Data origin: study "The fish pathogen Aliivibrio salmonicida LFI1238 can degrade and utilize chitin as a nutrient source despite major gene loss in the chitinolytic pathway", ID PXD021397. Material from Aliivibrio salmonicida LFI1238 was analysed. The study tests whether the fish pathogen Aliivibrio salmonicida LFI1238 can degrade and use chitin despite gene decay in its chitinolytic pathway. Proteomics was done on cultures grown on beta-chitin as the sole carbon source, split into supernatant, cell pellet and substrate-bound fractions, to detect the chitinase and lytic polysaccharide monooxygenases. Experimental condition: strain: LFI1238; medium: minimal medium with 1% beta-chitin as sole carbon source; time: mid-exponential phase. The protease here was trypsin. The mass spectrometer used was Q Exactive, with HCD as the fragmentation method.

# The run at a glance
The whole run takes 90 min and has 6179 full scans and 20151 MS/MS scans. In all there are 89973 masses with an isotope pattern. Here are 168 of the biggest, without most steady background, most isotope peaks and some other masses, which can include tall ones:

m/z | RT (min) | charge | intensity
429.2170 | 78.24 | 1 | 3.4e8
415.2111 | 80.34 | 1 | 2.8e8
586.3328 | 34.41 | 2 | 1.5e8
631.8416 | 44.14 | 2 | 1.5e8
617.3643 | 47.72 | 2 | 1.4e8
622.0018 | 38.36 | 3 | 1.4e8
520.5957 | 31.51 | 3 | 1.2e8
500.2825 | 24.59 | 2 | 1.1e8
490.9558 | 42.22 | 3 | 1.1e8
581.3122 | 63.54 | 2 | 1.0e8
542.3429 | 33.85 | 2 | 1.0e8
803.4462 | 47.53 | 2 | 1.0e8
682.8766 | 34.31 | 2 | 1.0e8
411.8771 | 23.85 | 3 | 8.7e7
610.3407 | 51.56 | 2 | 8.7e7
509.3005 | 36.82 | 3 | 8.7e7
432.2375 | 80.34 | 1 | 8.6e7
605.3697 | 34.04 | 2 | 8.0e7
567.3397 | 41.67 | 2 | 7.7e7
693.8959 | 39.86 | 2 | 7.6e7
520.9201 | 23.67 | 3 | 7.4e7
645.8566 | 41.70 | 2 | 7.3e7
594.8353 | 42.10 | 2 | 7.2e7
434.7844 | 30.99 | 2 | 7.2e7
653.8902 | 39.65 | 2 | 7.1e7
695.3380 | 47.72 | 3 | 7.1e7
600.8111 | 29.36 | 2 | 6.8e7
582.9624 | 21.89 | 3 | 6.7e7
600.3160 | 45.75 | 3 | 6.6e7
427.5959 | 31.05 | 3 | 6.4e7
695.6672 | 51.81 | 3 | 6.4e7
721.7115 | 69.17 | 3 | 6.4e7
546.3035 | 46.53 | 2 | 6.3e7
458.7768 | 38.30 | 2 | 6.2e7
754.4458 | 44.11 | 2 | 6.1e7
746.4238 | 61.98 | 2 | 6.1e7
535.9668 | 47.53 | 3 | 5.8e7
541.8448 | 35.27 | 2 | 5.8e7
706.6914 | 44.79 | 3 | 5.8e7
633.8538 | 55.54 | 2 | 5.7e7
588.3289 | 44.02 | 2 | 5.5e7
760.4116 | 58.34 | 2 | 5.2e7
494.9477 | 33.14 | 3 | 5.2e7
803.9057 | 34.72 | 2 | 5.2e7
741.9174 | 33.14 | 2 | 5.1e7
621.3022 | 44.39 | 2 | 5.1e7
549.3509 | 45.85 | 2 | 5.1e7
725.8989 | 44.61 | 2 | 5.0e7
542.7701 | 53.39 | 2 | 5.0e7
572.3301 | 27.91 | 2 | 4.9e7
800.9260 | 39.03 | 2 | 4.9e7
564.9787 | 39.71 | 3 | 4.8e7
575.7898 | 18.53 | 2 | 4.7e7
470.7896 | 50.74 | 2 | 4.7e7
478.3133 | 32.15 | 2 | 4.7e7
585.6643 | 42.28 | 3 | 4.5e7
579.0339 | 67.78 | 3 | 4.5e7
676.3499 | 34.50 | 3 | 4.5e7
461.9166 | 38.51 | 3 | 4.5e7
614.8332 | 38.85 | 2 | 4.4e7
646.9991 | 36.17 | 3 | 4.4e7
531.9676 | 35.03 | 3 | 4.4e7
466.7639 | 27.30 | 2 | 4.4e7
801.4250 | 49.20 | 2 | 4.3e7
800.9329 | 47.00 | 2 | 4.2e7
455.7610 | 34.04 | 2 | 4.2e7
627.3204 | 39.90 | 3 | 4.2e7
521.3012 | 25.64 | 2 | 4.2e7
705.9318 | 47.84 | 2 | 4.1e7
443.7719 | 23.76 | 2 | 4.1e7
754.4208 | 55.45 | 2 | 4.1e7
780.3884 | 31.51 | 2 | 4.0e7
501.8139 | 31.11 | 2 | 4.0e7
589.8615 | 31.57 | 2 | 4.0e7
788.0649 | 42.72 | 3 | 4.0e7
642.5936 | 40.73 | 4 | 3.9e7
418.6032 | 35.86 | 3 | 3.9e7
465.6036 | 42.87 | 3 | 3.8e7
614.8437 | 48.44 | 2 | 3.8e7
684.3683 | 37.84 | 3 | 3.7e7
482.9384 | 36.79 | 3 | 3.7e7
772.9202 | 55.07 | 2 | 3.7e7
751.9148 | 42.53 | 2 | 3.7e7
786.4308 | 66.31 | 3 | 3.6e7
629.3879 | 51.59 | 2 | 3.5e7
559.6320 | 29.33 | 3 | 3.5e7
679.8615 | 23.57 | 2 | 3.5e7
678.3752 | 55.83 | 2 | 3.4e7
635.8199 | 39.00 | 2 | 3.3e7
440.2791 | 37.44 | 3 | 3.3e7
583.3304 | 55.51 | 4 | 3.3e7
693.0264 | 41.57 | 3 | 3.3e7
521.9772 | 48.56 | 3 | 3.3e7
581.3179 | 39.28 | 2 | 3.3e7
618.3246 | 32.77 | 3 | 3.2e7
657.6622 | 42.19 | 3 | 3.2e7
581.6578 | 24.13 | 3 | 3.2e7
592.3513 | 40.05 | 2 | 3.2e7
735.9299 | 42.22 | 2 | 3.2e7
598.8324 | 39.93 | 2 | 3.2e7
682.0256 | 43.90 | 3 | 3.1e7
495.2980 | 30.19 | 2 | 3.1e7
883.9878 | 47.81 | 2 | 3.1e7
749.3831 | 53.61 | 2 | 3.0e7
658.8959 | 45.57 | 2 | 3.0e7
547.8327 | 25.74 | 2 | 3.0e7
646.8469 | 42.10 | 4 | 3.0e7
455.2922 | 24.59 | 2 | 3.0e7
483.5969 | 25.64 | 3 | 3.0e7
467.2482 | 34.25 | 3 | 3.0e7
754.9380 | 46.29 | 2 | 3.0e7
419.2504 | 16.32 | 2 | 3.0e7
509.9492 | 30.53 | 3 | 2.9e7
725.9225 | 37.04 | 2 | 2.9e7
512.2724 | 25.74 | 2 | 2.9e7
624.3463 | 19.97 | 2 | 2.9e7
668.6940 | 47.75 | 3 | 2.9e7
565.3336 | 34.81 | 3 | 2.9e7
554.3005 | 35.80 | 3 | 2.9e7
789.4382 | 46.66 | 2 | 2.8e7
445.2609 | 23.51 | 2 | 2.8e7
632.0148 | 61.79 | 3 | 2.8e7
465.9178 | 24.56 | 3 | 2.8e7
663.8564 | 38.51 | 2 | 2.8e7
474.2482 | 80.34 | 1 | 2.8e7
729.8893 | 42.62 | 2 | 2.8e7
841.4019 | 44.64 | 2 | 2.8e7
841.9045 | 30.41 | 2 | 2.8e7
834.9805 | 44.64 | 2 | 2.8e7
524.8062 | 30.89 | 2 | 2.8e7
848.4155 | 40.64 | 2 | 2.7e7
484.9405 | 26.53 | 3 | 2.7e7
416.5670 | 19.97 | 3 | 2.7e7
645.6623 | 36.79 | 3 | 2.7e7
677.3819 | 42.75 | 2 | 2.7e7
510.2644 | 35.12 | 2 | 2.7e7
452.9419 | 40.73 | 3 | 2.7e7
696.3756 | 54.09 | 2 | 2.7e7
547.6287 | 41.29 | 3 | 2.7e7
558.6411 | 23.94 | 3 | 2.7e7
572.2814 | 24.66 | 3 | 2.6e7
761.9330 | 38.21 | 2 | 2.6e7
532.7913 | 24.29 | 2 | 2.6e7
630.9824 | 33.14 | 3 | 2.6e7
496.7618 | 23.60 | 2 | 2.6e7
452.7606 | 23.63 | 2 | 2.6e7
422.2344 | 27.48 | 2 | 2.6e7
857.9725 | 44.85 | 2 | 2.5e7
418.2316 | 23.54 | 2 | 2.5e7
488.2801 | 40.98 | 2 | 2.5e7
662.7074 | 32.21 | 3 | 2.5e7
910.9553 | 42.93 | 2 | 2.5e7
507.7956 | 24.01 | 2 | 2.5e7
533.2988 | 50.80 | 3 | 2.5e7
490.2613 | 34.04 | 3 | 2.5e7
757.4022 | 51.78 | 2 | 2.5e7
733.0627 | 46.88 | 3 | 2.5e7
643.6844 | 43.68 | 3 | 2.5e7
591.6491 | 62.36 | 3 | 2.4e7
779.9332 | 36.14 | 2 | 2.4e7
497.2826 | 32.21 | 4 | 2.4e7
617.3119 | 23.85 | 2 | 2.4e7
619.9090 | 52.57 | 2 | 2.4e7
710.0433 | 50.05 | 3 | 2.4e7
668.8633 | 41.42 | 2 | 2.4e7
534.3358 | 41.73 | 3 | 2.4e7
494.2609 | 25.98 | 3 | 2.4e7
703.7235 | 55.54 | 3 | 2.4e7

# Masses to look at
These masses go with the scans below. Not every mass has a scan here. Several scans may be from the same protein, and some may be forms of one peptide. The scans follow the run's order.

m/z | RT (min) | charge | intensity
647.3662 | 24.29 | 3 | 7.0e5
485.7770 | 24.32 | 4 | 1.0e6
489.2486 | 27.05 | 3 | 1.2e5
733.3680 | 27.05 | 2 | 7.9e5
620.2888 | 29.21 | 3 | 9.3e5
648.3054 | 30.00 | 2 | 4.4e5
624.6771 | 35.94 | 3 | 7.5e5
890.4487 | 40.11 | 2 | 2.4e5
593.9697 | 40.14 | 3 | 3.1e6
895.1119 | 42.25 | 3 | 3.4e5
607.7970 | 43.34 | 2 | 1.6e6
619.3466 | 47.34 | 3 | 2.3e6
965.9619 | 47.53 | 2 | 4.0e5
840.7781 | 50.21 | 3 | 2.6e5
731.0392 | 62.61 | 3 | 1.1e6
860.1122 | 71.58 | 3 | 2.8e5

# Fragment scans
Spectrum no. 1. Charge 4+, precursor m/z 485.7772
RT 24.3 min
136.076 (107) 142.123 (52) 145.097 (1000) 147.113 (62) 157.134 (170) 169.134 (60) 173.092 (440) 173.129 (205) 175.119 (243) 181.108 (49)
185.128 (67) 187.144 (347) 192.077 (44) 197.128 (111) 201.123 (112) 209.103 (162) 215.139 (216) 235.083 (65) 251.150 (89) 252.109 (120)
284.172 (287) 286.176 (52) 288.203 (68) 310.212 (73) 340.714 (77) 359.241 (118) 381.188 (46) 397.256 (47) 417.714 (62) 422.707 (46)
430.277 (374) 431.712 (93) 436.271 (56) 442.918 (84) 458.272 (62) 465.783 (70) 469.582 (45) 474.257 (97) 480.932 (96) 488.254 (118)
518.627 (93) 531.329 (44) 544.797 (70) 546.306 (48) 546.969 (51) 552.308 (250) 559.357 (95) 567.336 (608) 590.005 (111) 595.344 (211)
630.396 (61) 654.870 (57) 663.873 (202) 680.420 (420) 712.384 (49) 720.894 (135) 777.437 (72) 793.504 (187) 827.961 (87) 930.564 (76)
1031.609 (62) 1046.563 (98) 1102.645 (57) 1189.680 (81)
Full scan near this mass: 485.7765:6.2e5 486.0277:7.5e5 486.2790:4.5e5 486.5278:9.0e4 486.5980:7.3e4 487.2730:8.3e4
Putative IDs: {"TAITLNHSATHLLHAALR": "firm, 99%"}
Protein: Alanine--tRNA ligase (alaS, B6ENH9)
Assigned peaks: 145.10 = a2+; 157.13 = int(AI-CO); 173.09 = b2+; 175.12 = y1+; 181.11 = int(HA-CO); 185.13 = int(AI); 187.14 = int(IT-CO); 197.13 = int(IT-H2O); 209.10 = int(HA); 215.14 = int(IT); 251.15 = int(HL); 252.11 = int(NH); 284.17 = y5++; 286.18 = b3+; 288.20 = y2+; 340.71 = y6++; 359.24 = y3+; 397.26 = y7++; 430.28 = y4+; 442.92 = y12+++; 465.78 = y8++; 480.93 = y13+++; 518.63 = y14+++; 552.31 = y15+++; 567.34 = y5+; 590.01 = y16+++; 595.34 = y11++; 654.87 = y12-H2O++; 663.87 = y12++; 680.42 = y6+; 712.38 = y13-NH3++; 720.89 = y13++; 777.44 = y14++; 793.50 = y7+; 827.96 = y15++; 930.56 = y8+; 1031.61 = y9+; 1102.65 = y10+; 1189.68 = y11+

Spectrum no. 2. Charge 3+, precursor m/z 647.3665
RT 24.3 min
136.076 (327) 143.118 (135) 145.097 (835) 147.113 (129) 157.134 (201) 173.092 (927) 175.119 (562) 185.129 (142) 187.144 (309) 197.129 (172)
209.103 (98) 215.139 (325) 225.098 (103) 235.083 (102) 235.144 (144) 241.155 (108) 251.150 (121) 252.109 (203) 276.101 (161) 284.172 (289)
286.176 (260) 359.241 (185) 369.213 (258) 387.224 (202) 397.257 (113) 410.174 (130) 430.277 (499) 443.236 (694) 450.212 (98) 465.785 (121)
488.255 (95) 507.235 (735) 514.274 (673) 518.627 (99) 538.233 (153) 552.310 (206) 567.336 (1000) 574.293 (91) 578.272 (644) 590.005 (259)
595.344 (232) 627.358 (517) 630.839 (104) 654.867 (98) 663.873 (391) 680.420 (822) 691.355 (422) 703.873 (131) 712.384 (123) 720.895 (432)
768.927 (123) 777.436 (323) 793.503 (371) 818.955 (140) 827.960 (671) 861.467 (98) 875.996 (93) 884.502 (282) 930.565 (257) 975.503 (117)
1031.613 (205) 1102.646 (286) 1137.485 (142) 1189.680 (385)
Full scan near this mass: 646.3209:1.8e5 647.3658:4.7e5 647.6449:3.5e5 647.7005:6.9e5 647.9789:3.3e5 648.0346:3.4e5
The same neutral mass as scan 1, at another charge and at about the same time. Shared peaks include that scan's y11+, y11++, y12++, y13++, y14++, y15++, y15+++ and y16+++.
Putative IDs: {"TAITLNHSATHLLHAALR": "firm, 99%"}
Protein: Alanine--tRNA ligase (alaS, B6ENH9)
Assigned peaks: 145.10 = a2+; 157.13 = int(AI-CO); 173.09 = b2+; 175.12 = y1+; 185.13 = int(AI); 187.14 = int(IT-CO); 197.13 = int(IT-H2O); 209.10 = int(HA); 215.14 = int(IT); 225.10 = int(HS); 251.15 = int(HL); 252.11 = int(NH); 284.17 = y5++; 286.18 = b3+; 359.24 = y3+; 369.21 = b4-H2O+; 387.22 = b4+; 397.26 = y7++; 430.28 = y4+; 465.79 = y8++; 552.31 = y15+++; 567.34 = y5+; 574.29 = b11++; 590.01 = y16+++; 595.34 = y11++; 630.84 = b12++; 654.87 = y12-H2O++; 663.87 = y12++; 680.42 = y6+; 712.38 = y13-NH3++; 720.90 = y13++; 768.93 = y14-NH3++; 777.44 = y14++; 793.50 = y7+; 818.96 = y15-H2O++; 827.96 = y15++; 876.00 = y16-NH3++; 884.50 = y16++; 930.57 = y8+; 1031.61 = y9+; 1102.65 = y10+; 1189.68 = y11+
Likely interfering peptide: VYM[Oxidation]QPASEGTGIIAGGAM[Oxidation]R, charge 3, m/z 647.64; its peaks: 410.17 = b3+; 450.21 = y4+; 507.24 = y5+; 538.23 = b4+; 578.27 = y6+; 691.36 = y7+; 861.47 = y9+; 1137.49 = b11+

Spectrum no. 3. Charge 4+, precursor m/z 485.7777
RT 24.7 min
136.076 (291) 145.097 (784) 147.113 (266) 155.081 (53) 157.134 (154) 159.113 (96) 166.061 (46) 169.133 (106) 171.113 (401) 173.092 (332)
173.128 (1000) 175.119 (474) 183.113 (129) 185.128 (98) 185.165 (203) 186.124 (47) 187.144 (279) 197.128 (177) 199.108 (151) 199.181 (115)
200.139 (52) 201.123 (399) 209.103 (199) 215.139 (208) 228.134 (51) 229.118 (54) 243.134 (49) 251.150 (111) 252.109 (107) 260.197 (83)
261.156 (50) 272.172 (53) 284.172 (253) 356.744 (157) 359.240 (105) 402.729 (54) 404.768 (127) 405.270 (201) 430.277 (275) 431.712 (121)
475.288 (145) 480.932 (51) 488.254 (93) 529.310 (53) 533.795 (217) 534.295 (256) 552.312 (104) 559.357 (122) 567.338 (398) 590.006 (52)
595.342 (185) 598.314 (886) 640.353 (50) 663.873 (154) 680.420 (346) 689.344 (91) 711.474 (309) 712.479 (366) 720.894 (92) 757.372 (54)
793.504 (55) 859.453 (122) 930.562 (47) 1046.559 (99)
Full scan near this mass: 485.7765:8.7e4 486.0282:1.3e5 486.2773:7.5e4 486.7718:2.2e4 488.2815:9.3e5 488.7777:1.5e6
Same precursor as scan 1 and at about the same time. Recurring here: that scan's y7+, y8+, y11++, y12++, y13++, y13+++, y15+++ and y16+++.
Putative IDs: {"TAITLNHSATHLLHAALR": "firm, 99%"}
Protein: Alanine--tRNA ligase (alaS, B6ENH9)
Assigned peaks: 145.10 = a2+; 155.08 = b2-H2O+; 173.09 = b2+; 175.12 = y1+; 284.17 = y5++; 359.24 = y3+; 430.28 = y4+; 480.93 = y13+++; 552.31 = y15+++; 567.34 = y5+; 590.01 = y16+++; 595.34 = y11++; 663.87 = y12++; 680.42 = y6+; 720.89 = y13++; 793.50 = y7+; 930.56 = y8+

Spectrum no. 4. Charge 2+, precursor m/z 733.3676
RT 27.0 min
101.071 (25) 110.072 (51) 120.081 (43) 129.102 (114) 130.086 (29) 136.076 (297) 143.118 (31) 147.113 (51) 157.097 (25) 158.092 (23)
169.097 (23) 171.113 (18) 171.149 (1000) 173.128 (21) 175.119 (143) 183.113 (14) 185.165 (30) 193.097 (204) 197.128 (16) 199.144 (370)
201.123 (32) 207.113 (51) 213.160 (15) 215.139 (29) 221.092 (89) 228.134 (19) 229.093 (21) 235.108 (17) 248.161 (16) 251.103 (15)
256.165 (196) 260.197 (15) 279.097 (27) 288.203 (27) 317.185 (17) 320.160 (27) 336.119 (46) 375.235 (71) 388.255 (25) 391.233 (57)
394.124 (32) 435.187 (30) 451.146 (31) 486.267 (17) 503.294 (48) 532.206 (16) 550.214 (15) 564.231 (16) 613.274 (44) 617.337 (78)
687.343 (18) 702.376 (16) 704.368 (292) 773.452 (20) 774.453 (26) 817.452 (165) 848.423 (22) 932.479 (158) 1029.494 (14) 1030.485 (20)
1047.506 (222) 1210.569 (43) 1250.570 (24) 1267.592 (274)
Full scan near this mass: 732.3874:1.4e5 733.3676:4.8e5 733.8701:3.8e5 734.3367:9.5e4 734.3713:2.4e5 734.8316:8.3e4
Putative IDs: {"VVGYDDLSNQSLR": "firm, 99%"}
Protein: Alanine--tRNA ligase (alaS, B6ENH9)
Assigned peaks: 101.07 = Q immonium; 129.10 = int(VG-CO); 136.08 = Y immonium; 157.10 = int(VG); 158.09 = y1-NH3+; 171.15 = a2+; 173.13 = int(LS-CO); 175.12 = y1+; 183.11 = int(LS-H2O); 193.10 = int(GY-CO); 199.14 = b2+; 201.12 = int(LS); 221.09 = int(GY); 251.10 = int(YD-CO); 256.17 = b3+; 279.10 = int(YD); 288.20 = y2+; 320.16 = int(VGY); 336.12 = int(GYD); 375.24 = y3+; 394.12 = int(YDD); 435.19 = int(VGYD); 451.15 = int(GYDD); 486.27 = y4-NH3+; 503.29 = y4+; 617.34 = y5+; 687.34 = y6-NH3+; 704.37 = y6+; 817.45 = y7+; 932.48 = y8+; 1029.49 = y9-H2O+; 1030.49 = y9-NH3+; 1047.51 = y9+; 1210.57 = y10+; 1250.57 = y11-NH3+; 1267.59 = y11+

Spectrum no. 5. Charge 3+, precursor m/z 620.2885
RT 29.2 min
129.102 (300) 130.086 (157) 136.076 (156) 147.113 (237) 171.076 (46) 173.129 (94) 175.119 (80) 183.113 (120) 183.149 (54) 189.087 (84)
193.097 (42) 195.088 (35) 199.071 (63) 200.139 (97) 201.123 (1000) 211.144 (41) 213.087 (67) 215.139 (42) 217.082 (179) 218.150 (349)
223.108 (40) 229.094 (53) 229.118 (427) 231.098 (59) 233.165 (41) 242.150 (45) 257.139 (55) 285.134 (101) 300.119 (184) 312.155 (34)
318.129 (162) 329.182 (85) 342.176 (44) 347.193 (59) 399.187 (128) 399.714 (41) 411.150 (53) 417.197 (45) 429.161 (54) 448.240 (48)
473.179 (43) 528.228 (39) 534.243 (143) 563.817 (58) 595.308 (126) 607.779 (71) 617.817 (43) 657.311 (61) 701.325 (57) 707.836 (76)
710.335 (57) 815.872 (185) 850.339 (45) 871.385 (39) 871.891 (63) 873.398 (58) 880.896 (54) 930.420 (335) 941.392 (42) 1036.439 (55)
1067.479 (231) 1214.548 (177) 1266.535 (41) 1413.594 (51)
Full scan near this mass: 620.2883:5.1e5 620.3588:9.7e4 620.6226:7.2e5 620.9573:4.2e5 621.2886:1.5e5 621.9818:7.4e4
Putative IDs: {"VESETVFHGYDFTEAK": "firm, 99%"}
Protein: Alanine--tRNA ligase (alaS, B6ENH9)
Assigned peaks: 129.10 = y1-H2O+; 130.09 = y1-NH3+; 136.08 = Y immonium; 147.11 = y1+; 189.09 = int(ES-CO); 195.09 = int(HG); 199.07 = int(ES-H2O); 200.14 = y2-H2O+; 201.12 = a2+; 213.09 = int(ET-H2O); 217.08 = int(ES); 218.15 = y2+; 229.12 = b2+; 231.10 = int(ET); 257.14 = int(FH-CO); 285.13 = int(FH); 300.12 = int(SET-H2O); 318.13 = int(SET); 329.18 = y3-H2O+; 347.19 = y3+; 417.20 = int(SETV); 448.24 = y4+; 473.18 = int(HGYD); 528.23 = b5-H2O+; 534.24 = y9++; 595.31 = y5+; 607.78 = y10++; 657.31 = y11++; 707.84 = y12++; 710.34 = y6+; 815.87 = y14++; 871.39 = y15-H2O++; 871.89 = y15-H2O++ isotope; 873.40 = y7+; 930.42 = y8+; 1067.48 = y9+; 1214.55 = y10+

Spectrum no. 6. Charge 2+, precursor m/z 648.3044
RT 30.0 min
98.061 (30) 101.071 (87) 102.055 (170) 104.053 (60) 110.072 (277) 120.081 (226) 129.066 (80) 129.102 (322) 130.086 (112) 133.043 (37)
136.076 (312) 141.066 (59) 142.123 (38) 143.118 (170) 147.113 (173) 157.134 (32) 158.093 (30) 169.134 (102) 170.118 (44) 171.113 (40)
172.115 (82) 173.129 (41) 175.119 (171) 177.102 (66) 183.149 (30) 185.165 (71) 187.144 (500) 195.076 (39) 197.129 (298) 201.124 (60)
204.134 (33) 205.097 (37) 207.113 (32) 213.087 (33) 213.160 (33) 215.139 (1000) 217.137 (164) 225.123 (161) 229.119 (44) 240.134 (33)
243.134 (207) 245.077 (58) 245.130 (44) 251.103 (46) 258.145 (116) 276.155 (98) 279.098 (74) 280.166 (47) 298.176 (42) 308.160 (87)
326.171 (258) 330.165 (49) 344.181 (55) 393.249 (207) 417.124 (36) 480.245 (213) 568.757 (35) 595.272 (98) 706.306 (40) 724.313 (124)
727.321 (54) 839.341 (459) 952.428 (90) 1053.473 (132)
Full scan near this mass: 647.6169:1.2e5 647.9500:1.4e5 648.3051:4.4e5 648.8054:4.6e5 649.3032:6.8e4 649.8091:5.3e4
Putative IDs: {"ELTIDEDGFEK": "firm, 99%"}
Protein: Alanine--tRNA ligase (alaS, B6ENH9)
Assigned peaks: 102.06 = a1+; 120.08 = F immonium; 129.10 = y1-H2O+; 130.09 = y1-NH3+; 147.11 = y1+; 177.10 = int(GF-CO); 201.12 = int(ID-CO); 205.10 = int(GF); 215.14 = a2+; 225.12 = b2-H2O+; 229.12 = int(ID); 243.13 = b2+; 245.08 = int(DE); 258.15 = y2-H2O+; 276.16 = y2+; 326.17 = b3-H2O+; 330.17 = int(TID); 344.18 = b3+; 417.12 = int(DEDG); 480.25 = y4+; 595.27 = y5+; 706.31 = y6-H2O+; 724.31 = y6+; 839.34 = y7+; 952.43 = y8+; 1053.47 = y9+

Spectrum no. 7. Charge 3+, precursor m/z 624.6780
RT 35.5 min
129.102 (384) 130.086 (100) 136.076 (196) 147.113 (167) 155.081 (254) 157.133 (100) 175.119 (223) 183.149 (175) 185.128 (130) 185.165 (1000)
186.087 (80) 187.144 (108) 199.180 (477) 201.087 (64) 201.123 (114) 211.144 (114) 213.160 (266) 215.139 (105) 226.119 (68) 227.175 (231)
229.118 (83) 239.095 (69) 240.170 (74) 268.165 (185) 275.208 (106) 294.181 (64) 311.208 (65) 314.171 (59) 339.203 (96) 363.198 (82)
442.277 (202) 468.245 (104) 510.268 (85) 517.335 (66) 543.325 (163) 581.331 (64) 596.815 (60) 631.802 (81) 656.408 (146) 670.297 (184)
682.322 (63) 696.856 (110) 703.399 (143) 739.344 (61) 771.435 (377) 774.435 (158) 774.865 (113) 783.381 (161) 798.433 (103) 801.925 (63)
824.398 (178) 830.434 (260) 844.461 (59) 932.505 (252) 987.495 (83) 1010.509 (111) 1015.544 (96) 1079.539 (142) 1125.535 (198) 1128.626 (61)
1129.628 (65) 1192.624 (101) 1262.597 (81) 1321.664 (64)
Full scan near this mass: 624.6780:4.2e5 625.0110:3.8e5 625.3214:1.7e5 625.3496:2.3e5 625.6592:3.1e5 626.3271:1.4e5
Putative IDs: {"LVGPLAEIM[Oxidation]GTAGEELKK": "firm, 99%"}
Protein: Alanine--tRNA ligase (alaS, B6ENH9)
Assigned peaks: 129.10 = y1-H2O+; 130.09 = y1-NH3+; 147.11 = y1+; 185.17 = a2+; 213.16 = b2+; 268.17 = int(GPL); 275.21 = y2+; 314.17 = int(LAE); 339.20 = int(GPLA); 517.34 = y4+; 596.82 = y11++; 696.86 = y13++; 703.40 = y6+; 774.44 = y7+; 798.43 = y16-CH4SO++; 801.93 = y15++; 830.43 = y16++; 932.51 = y9+; 1015.54 = y10-CH4SO+; 1079.54 = y10+; 1128.63 = y11-CH4SO+; 1129.63 = y11-CH4SO+ isotope; 1192.62 = y11+; 1321.66 = y12+
Likely interfering peptide: LLVANTHDNILC[Carbamidomethyl]FSTR, charge 3, m/z 625.32; its peaks: 175.12 = y1+; 227.18 = b2+; 363.20 = y3+; 510.27 = y4+; 670.30 = y5+; 783.38 = y6+; 1010.51 = y8+; 1125.54 = y9+; 1262.60 = y10+

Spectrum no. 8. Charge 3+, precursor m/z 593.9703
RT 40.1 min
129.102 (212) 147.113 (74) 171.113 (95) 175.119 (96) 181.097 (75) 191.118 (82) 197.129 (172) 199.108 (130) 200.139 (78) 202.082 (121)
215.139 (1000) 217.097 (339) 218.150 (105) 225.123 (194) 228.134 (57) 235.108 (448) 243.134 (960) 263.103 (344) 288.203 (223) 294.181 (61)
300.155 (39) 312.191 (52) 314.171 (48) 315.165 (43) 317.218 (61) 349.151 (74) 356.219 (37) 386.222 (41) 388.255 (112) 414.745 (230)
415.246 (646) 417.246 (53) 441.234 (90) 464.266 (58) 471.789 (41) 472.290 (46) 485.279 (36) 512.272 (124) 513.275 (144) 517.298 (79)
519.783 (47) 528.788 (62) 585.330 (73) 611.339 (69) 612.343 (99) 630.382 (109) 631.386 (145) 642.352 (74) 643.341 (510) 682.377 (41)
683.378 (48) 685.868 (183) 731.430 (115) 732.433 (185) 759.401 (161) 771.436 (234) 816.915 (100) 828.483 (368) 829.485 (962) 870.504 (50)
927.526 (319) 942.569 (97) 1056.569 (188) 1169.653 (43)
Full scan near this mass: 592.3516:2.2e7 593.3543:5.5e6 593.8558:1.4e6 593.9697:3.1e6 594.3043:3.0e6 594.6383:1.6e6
Putative IDs: {"FDFSNLEGVKPEELR": "firm, 99%"}
Protein: Alanine--tRNA ligase (alaS, B6ENH9)
Assigned peaks: 175.12 = y1+; 235.11 = a2+; 263.10 = b2+; 288.20 = y2+; 300.16 = int(LEG); 315.17 = int(SNL); 349.15 = int(FSN); 386.22 = y6++; 417.25 = y3+; 464.27 = y8++; 519.78 = y9-H2O++; 528.79 = y9++; 585.33 = y10++; 642.35 = y11++; 643.34 = y5+; 685.87 = y12++; 759.40 = y13++; 771.44 = y6+; 816.92 = y14++; 870.50 = y7+; 927.53 = y8+; 1056.57 = y9+; 1169.65 = y10+

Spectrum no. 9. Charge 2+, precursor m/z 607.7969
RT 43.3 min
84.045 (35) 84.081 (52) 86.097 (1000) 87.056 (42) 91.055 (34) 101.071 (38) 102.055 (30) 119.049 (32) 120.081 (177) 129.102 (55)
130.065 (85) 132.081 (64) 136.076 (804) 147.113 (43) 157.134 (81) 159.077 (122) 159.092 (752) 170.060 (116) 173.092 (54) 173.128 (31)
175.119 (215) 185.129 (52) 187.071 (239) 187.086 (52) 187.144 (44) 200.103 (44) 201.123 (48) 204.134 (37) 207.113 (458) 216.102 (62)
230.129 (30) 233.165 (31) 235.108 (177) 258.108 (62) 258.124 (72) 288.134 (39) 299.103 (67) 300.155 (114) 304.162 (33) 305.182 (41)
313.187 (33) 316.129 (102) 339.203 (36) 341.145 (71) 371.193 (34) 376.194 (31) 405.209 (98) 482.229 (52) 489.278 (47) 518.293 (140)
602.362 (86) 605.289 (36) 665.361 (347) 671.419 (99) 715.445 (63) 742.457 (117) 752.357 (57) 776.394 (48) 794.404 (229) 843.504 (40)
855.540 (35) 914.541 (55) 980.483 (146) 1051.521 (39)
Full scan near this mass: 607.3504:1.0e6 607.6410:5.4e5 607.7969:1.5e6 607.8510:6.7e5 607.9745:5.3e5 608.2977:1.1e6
Putative IDs: {"YAWEFLTER": "firm, 99%"}
Protein: Alanine--tRNA ligase (alaS, B6ENH9)
Assigned peaks: 84.05 = E-H2O immonium; 86.10 = L/I immonium; 102.06 = E immonium; 120.08 = F immonium; 136.08 = Y immonium; 159.09 = W immonium; 175.12 = y1+; 207.11 = a2+; 230.13 = int(AW-CO); 235.11 = b2+; 258.12 = int(AW); 288.13 = int(WE-CO); 304.16 = y2+; 316.13 = int(WE); 405.21 = y3+; 482.23 = y7-NH3++; 518.29 = y4+; 665.36 = y5+; 776.39 = y6-H2O+; 794.40 = y6+; 980.48 = y7+; 1051.52 = y8+

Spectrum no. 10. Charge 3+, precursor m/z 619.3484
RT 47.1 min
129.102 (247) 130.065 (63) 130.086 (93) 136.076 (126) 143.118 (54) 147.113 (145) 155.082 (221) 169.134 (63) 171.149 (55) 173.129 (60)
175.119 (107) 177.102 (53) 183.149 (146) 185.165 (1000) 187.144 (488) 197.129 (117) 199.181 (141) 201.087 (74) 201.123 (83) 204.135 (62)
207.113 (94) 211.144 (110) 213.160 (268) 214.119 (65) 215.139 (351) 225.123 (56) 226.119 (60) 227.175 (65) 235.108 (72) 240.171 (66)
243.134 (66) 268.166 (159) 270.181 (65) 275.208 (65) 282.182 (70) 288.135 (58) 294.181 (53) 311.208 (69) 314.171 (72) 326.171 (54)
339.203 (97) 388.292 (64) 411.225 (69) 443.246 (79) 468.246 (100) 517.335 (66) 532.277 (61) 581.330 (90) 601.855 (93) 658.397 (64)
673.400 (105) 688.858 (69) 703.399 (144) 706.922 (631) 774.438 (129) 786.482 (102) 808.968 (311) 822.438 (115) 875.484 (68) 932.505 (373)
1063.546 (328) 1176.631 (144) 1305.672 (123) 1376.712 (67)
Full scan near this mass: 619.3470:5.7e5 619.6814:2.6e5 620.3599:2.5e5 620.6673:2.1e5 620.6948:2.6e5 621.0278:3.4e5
Against scan 7, the neutral mass is about 15.99 Da lighter. The peaks in common include scan 7's b2+, y1+, y2+, y4+, y6+, y7+ and y9+. Moved by the same mass, divided by the ion's charge: that scan's y10+ to 1063.55, y11+ to 1176.63, y12+ to 1305.67, y13++ to 688.86, y16++ to 822.44.
Putative IDs: {"LVGPLAEIMGTAGEELKK": "firm, 99%"}
Protein: Alanine--tRNA ligase (alaS, B6ENH9)
Assigned peaks: 129.10 = y1-H2O+; 130.09 = y1-NH3+; 147.11 = y1+; 185.17 = a2+; 213.16 = b2+; 268.17 = int(GPL); 270.18 = b3+; 275.21 = y2+; 282.18 = int(PLA); 314.17 = int(LAE); 339.20 = int(GPLA); 388.29 = y3+; 411.23 = int(PLAE); 517.34 = y4+; 532.28 = y10++; 688.86 = y13++; 703.40 = y6+; 774.44 = y7+; 822.44 = y16++; 875.48 = y8+; 932.51 = y9+; 1063.55 = y10+; 1176.63 = y11+; 1305.67 = y12+; 1376.71 = y13+

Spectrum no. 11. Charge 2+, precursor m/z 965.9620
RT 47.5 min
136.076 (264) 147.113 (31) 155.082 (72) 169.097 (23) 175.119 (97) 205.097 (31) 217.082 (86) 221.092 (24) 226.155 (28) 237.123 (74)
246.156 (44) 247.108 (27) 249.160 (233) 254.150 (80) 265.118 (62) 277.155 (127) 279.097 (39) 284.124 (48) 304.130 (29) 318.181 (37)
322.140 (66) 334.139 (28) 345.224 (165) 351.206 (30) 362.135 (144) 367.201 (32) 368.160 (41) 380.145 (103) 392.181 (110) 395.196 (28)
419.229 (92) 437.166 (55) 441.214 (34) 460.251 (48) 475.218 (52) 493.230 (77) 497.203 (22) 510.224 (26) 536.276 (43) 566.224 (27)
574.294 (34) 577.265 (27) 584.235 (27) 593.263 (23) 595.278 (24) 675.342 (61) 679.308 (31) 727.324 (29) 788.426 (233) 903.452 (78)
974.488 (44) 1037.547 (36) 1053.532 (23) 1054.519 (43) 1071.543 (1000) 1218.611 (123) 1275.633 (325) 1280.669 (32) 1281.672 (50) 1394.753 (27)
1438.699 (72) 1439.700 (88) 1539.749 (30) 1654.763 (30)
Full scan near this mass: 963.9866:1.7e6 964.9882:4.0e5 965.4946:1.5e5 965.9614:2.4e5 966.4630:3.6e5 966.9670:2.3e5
Putative IDs: {"LYDTYGFPADLTNDVAR": "firm, 99%"}
Protein: Alanine--tRNA ligase (alaS, B6ENH9)
Assigned peaks: 136.08 = Y immonium; 169.10 = int(PA); 175.12 = y1+; 205.10 = int(GF); 217.08 = int(DT); 221.09 = int(YG); 237.12 = int(TY-CO); 246.16 = y2+; 247.11 = int(TY-H2O); 249.16 = a2+; 265.12 = int(TY); 277.16 = b2+; 279.10 = int(YD); 284.12 = int(PAD); 304.13 = int(TYG-H2O); 322.14 = int(TYG); 345.22 = y3+; 362.14 = int(YDT-H2O); 368.16 = int(YGF); 380.15 = int(YDT); 392.18 = b3+; 437.17 = int(DTYG); 460.25 = y4+; 475.22 = b4-H2O+; 493.23 = b4+; 536.28 = y10++; 574.29 = y5+; 675.34 = y6+; 788.43 = y7+; 903.45 = y8+; 974.49 = y9+; 1053.53 = y10-H2O+; 1054.52 = y10-NH3+; 1071.54 = y10+; 1218.61 = y11+; 1275.63 = y12+; 1438.70 = y13+; 1439.70 = y13+ isotope; 1539.75 = y14+; 1654.76 = y15+

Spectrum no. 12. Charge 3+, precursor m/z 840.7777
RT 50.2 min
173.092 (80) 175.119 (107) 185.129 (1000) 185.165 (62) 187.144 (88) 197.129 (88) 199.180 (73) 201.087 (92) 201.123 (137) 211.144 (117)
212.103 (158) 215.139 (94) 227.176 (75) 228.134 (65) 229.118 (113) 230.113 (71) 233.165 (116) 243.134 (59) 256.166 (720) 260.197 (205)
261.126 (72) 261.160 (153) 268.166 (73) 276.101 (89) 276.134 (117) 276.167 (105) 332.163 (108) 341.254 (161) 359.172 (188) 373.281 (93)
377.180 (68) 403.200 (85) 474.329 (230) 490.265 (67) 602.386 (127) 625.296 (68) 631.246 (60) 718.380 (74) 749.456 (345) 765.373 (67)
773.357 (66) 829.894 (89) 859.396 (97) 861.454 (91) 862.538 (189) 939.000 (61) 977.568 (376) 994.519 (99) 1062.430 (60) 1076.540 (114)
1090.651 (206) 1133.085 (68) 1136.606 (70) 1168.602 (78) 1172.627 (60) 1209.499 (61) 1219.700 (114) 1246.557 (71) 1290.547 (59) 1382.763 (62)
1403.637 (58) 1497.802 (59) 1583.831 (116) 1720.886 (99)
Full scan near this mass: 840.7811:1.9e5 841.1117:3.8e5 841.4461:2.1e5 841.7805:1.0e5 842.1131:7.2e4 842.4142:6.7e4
Putative IDs: {"IAAIM[Oxidation]QGVHSNYEIDIFQTLIK": "firm, 99%"}
Protein: Alanine--tRNA ligase (alaS, B6ENH9)
Assigned peaks: 185.13 = b2+; 187.14 = y3++; 197.13 = int(TL-H2O); 199.18 = int(LI-CO); 201.12 = int(ID-CO); 212.10 = int(QT-H2O); 215.14 = int(TL); 227.18 = int(LI); 229.12 = int(ID); 230.11 = int(QT); 233.17 = int(IF-CO); 243.13 = int(EI); 256.17 = b3+; 260.20 = y2+; 261.13 = int(IM[Oxidation]); 261.16 = int(IF); 276.10 = int(M[Oxidation]Q); 276.13 = int(FQ); 332.16 = int(AIM[Oxidation]); 359.17 = int(FQT-H2O); 373.28 = y3+; 377.18 = int(FQT); 403.20 = int(AAIM[Oxidation]); 474.33 = y4+; 490.27 = int(IFQT); 602.39 = y5+; 749.46 = y6+; 829.89 = b15++; 862.54 = y7+; 939.00 = y16++; 977.57 = y8+; 994.52 = y17-NH3++; 1076.54 = y18++; 1090.65 = y9+; 1133.09 = y19++; 1136.61 = y20-CH4SO++; 1168.60 = y20++; 1219.70 = y10+; 1382.76 = y11+; 1583.83 = y13+; 1720.89 = y14+

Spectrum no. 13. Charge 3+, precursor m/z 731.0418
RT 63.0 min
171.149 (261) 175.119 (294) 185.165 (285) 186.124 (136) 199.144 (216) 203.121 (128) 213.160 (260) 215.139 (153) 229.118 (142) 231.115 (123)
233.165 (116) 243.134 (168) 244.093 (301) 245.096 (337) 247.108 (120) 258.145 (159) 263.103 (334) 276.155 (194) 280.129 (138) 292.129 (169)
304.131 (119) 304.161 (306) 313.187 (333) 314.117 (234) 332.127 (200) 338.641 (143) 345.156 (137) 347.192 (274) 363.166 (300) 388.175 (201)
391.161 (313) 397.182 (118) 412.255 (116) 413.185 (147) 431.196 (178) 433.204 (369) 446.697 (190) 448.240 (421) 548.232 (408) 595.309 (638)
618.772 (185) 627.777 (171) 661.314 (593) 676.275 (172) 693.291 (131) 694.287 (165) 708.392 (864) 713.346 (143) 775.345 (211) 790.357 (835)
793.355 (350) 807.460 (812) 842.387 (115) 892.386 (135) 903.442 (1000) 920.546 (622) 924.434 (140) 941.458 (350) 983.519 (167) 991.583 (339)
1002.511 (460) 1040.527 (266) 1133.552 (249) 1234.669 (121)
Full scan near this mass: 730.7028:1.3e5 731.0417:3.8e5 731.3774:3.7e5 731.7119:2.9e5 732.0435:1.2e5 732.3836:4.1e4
Putative IDs: {"LVEGVLSTADRAMAQVDEER at M+2": "fair, 75%"}
Protein: Alanine--tRNA ligase (alaS, B6ENH9), if the peptide is right
Assigned peaks: 175.12 = y1+; 185.17 = a2+; 213.16 = b2+; 304.16 = y2+; 433.20 = y3+; 548.23 = y4+

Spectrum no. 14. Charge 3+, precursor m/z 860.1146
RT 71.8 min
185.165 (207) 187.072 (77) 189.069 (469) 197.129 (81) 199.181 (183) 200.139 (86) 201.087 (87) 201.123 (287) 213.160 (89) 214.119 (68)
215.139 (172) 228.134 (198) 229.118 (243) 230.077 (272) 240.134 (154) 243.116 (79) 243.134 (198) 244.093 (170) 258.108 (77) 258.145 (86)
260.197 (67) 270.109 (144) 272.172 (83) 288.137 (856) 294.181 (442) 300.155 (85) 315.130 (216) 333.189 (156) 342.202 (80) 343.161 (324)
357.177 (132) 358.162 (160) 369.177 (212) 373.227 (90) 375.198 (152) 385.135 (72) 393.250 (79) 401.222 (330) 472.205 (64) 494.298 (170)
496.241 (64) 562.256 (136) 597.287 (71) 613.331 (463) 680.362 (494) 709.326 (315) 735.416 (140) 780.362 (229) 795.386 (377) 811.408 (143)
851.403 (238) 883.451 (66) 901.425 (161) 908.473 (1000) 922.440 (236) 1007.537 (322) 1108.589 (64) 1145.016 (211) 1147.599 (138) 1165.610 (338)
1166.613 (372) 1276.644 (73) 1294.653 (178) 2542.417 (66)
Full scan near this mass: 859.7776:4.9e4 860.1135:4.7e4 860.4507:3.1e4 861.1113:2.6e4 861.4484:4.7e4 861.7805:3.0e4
Putative IDs: {"GMVILNEALDNLEGTVLDGETVFK at M+1": "good, 95%"}
Protein: Alanine--tRNA ligase (alaS, B6ENH9)
Assigned peaks: 185.17 = int(VI-CO); 187.07 = int(EG); 189.07 = b2+; 197.13 = y3++; 200.14 = int(LN-CO); 201.09 = int(EA); 201.12 = int(TV); 213.16 = int(VI); 215.14 = int(LE-CO); 228.13 = int(LN); 229.12 = int(LD); 230.08 = int(DN); 240.13 = int(GTV-H2O); 243.13 = int(LE); 244.09 = int(NE); 258.15 = int(GTV); 288.14 = b3+; 294.18 = y2+; 300.16 = int(ALD); 315.13 = int(NEA); 343.16 = int(LDN); 357.18 = int(LNE); 373.23 = a4+; 393.25 = y3+; 401.22 = b4+; 472.21 = int(DNLE); 494.30 = y4+; 680.36 = y6+; 795.39 = y7+; 811.41 = b8-NH3+; 908.47 = y8+; 1007.54 = y9+; 1108.59 = y10+; 1147.60 = y11-H2O+; 1165.61 = y11+; 1166.61 = y11+ isotope; 1276.64 = y12-H2O+; 1294.65 = y12+

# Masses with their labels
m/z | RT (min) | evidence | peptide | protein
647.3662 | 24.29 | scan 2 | TAITLNHSATHLLHAALR | alaS
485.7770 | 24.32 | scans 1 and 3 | TAITLNHSATHLLHAALR | alaS
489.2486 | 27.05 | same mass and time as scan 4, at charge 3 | VVGYDDLSNQSLR | alaS
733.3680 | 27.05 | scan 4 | VVGYDDLSNQSLR | alaS
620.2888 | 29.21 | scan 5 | VESETVFHGYDFTEAK | alaS
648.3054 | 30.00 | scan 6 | ELTIDEDGFEK | alaS
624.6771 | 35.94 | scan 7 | LVGPLAEIM[Oxidation]GTAGEELKK | alaS
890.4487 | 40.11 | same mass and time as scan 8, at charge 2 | FDFSNLEGVKPEELR | alaS
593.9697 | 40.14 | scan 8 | FDFSNLEGVKPEELR | alaS
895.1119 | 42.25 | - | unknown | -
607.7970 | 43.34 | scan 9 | YAWEFLTER | alaS
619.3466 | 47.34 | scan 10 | LVGPLAEIMGTAGEELKK | alaS
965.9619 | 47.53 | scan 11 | LYDTYGFPADLTNDVAR | alaS
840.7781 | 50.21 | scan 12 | IAAIM[Oxidation]QGVHSNYEIDIFQTLIK | alaS
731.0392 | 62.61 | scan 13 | LVEGVLSTADRAMAQVDEER at M+2 (uncertain) | alaS, if the peptide is right
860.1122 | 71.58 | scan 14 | GMVILNEALDNLEGTVLDGETVFK at M+1 | alaS

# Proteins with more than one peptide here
- Scans 1, 2, 3, 4, 5, 6, 7, 8, 9, 10, 11, 12 and 14: 10 peptides of Alanine--tRNA ligase (alaS, B6ENH9). These scans cover residues 110-118, 242-263, 268-280, 332-349, 372-412, 415-425, 450-465, 556-573 and 594-608 of its 860 residues. Scan 13 may belong here too.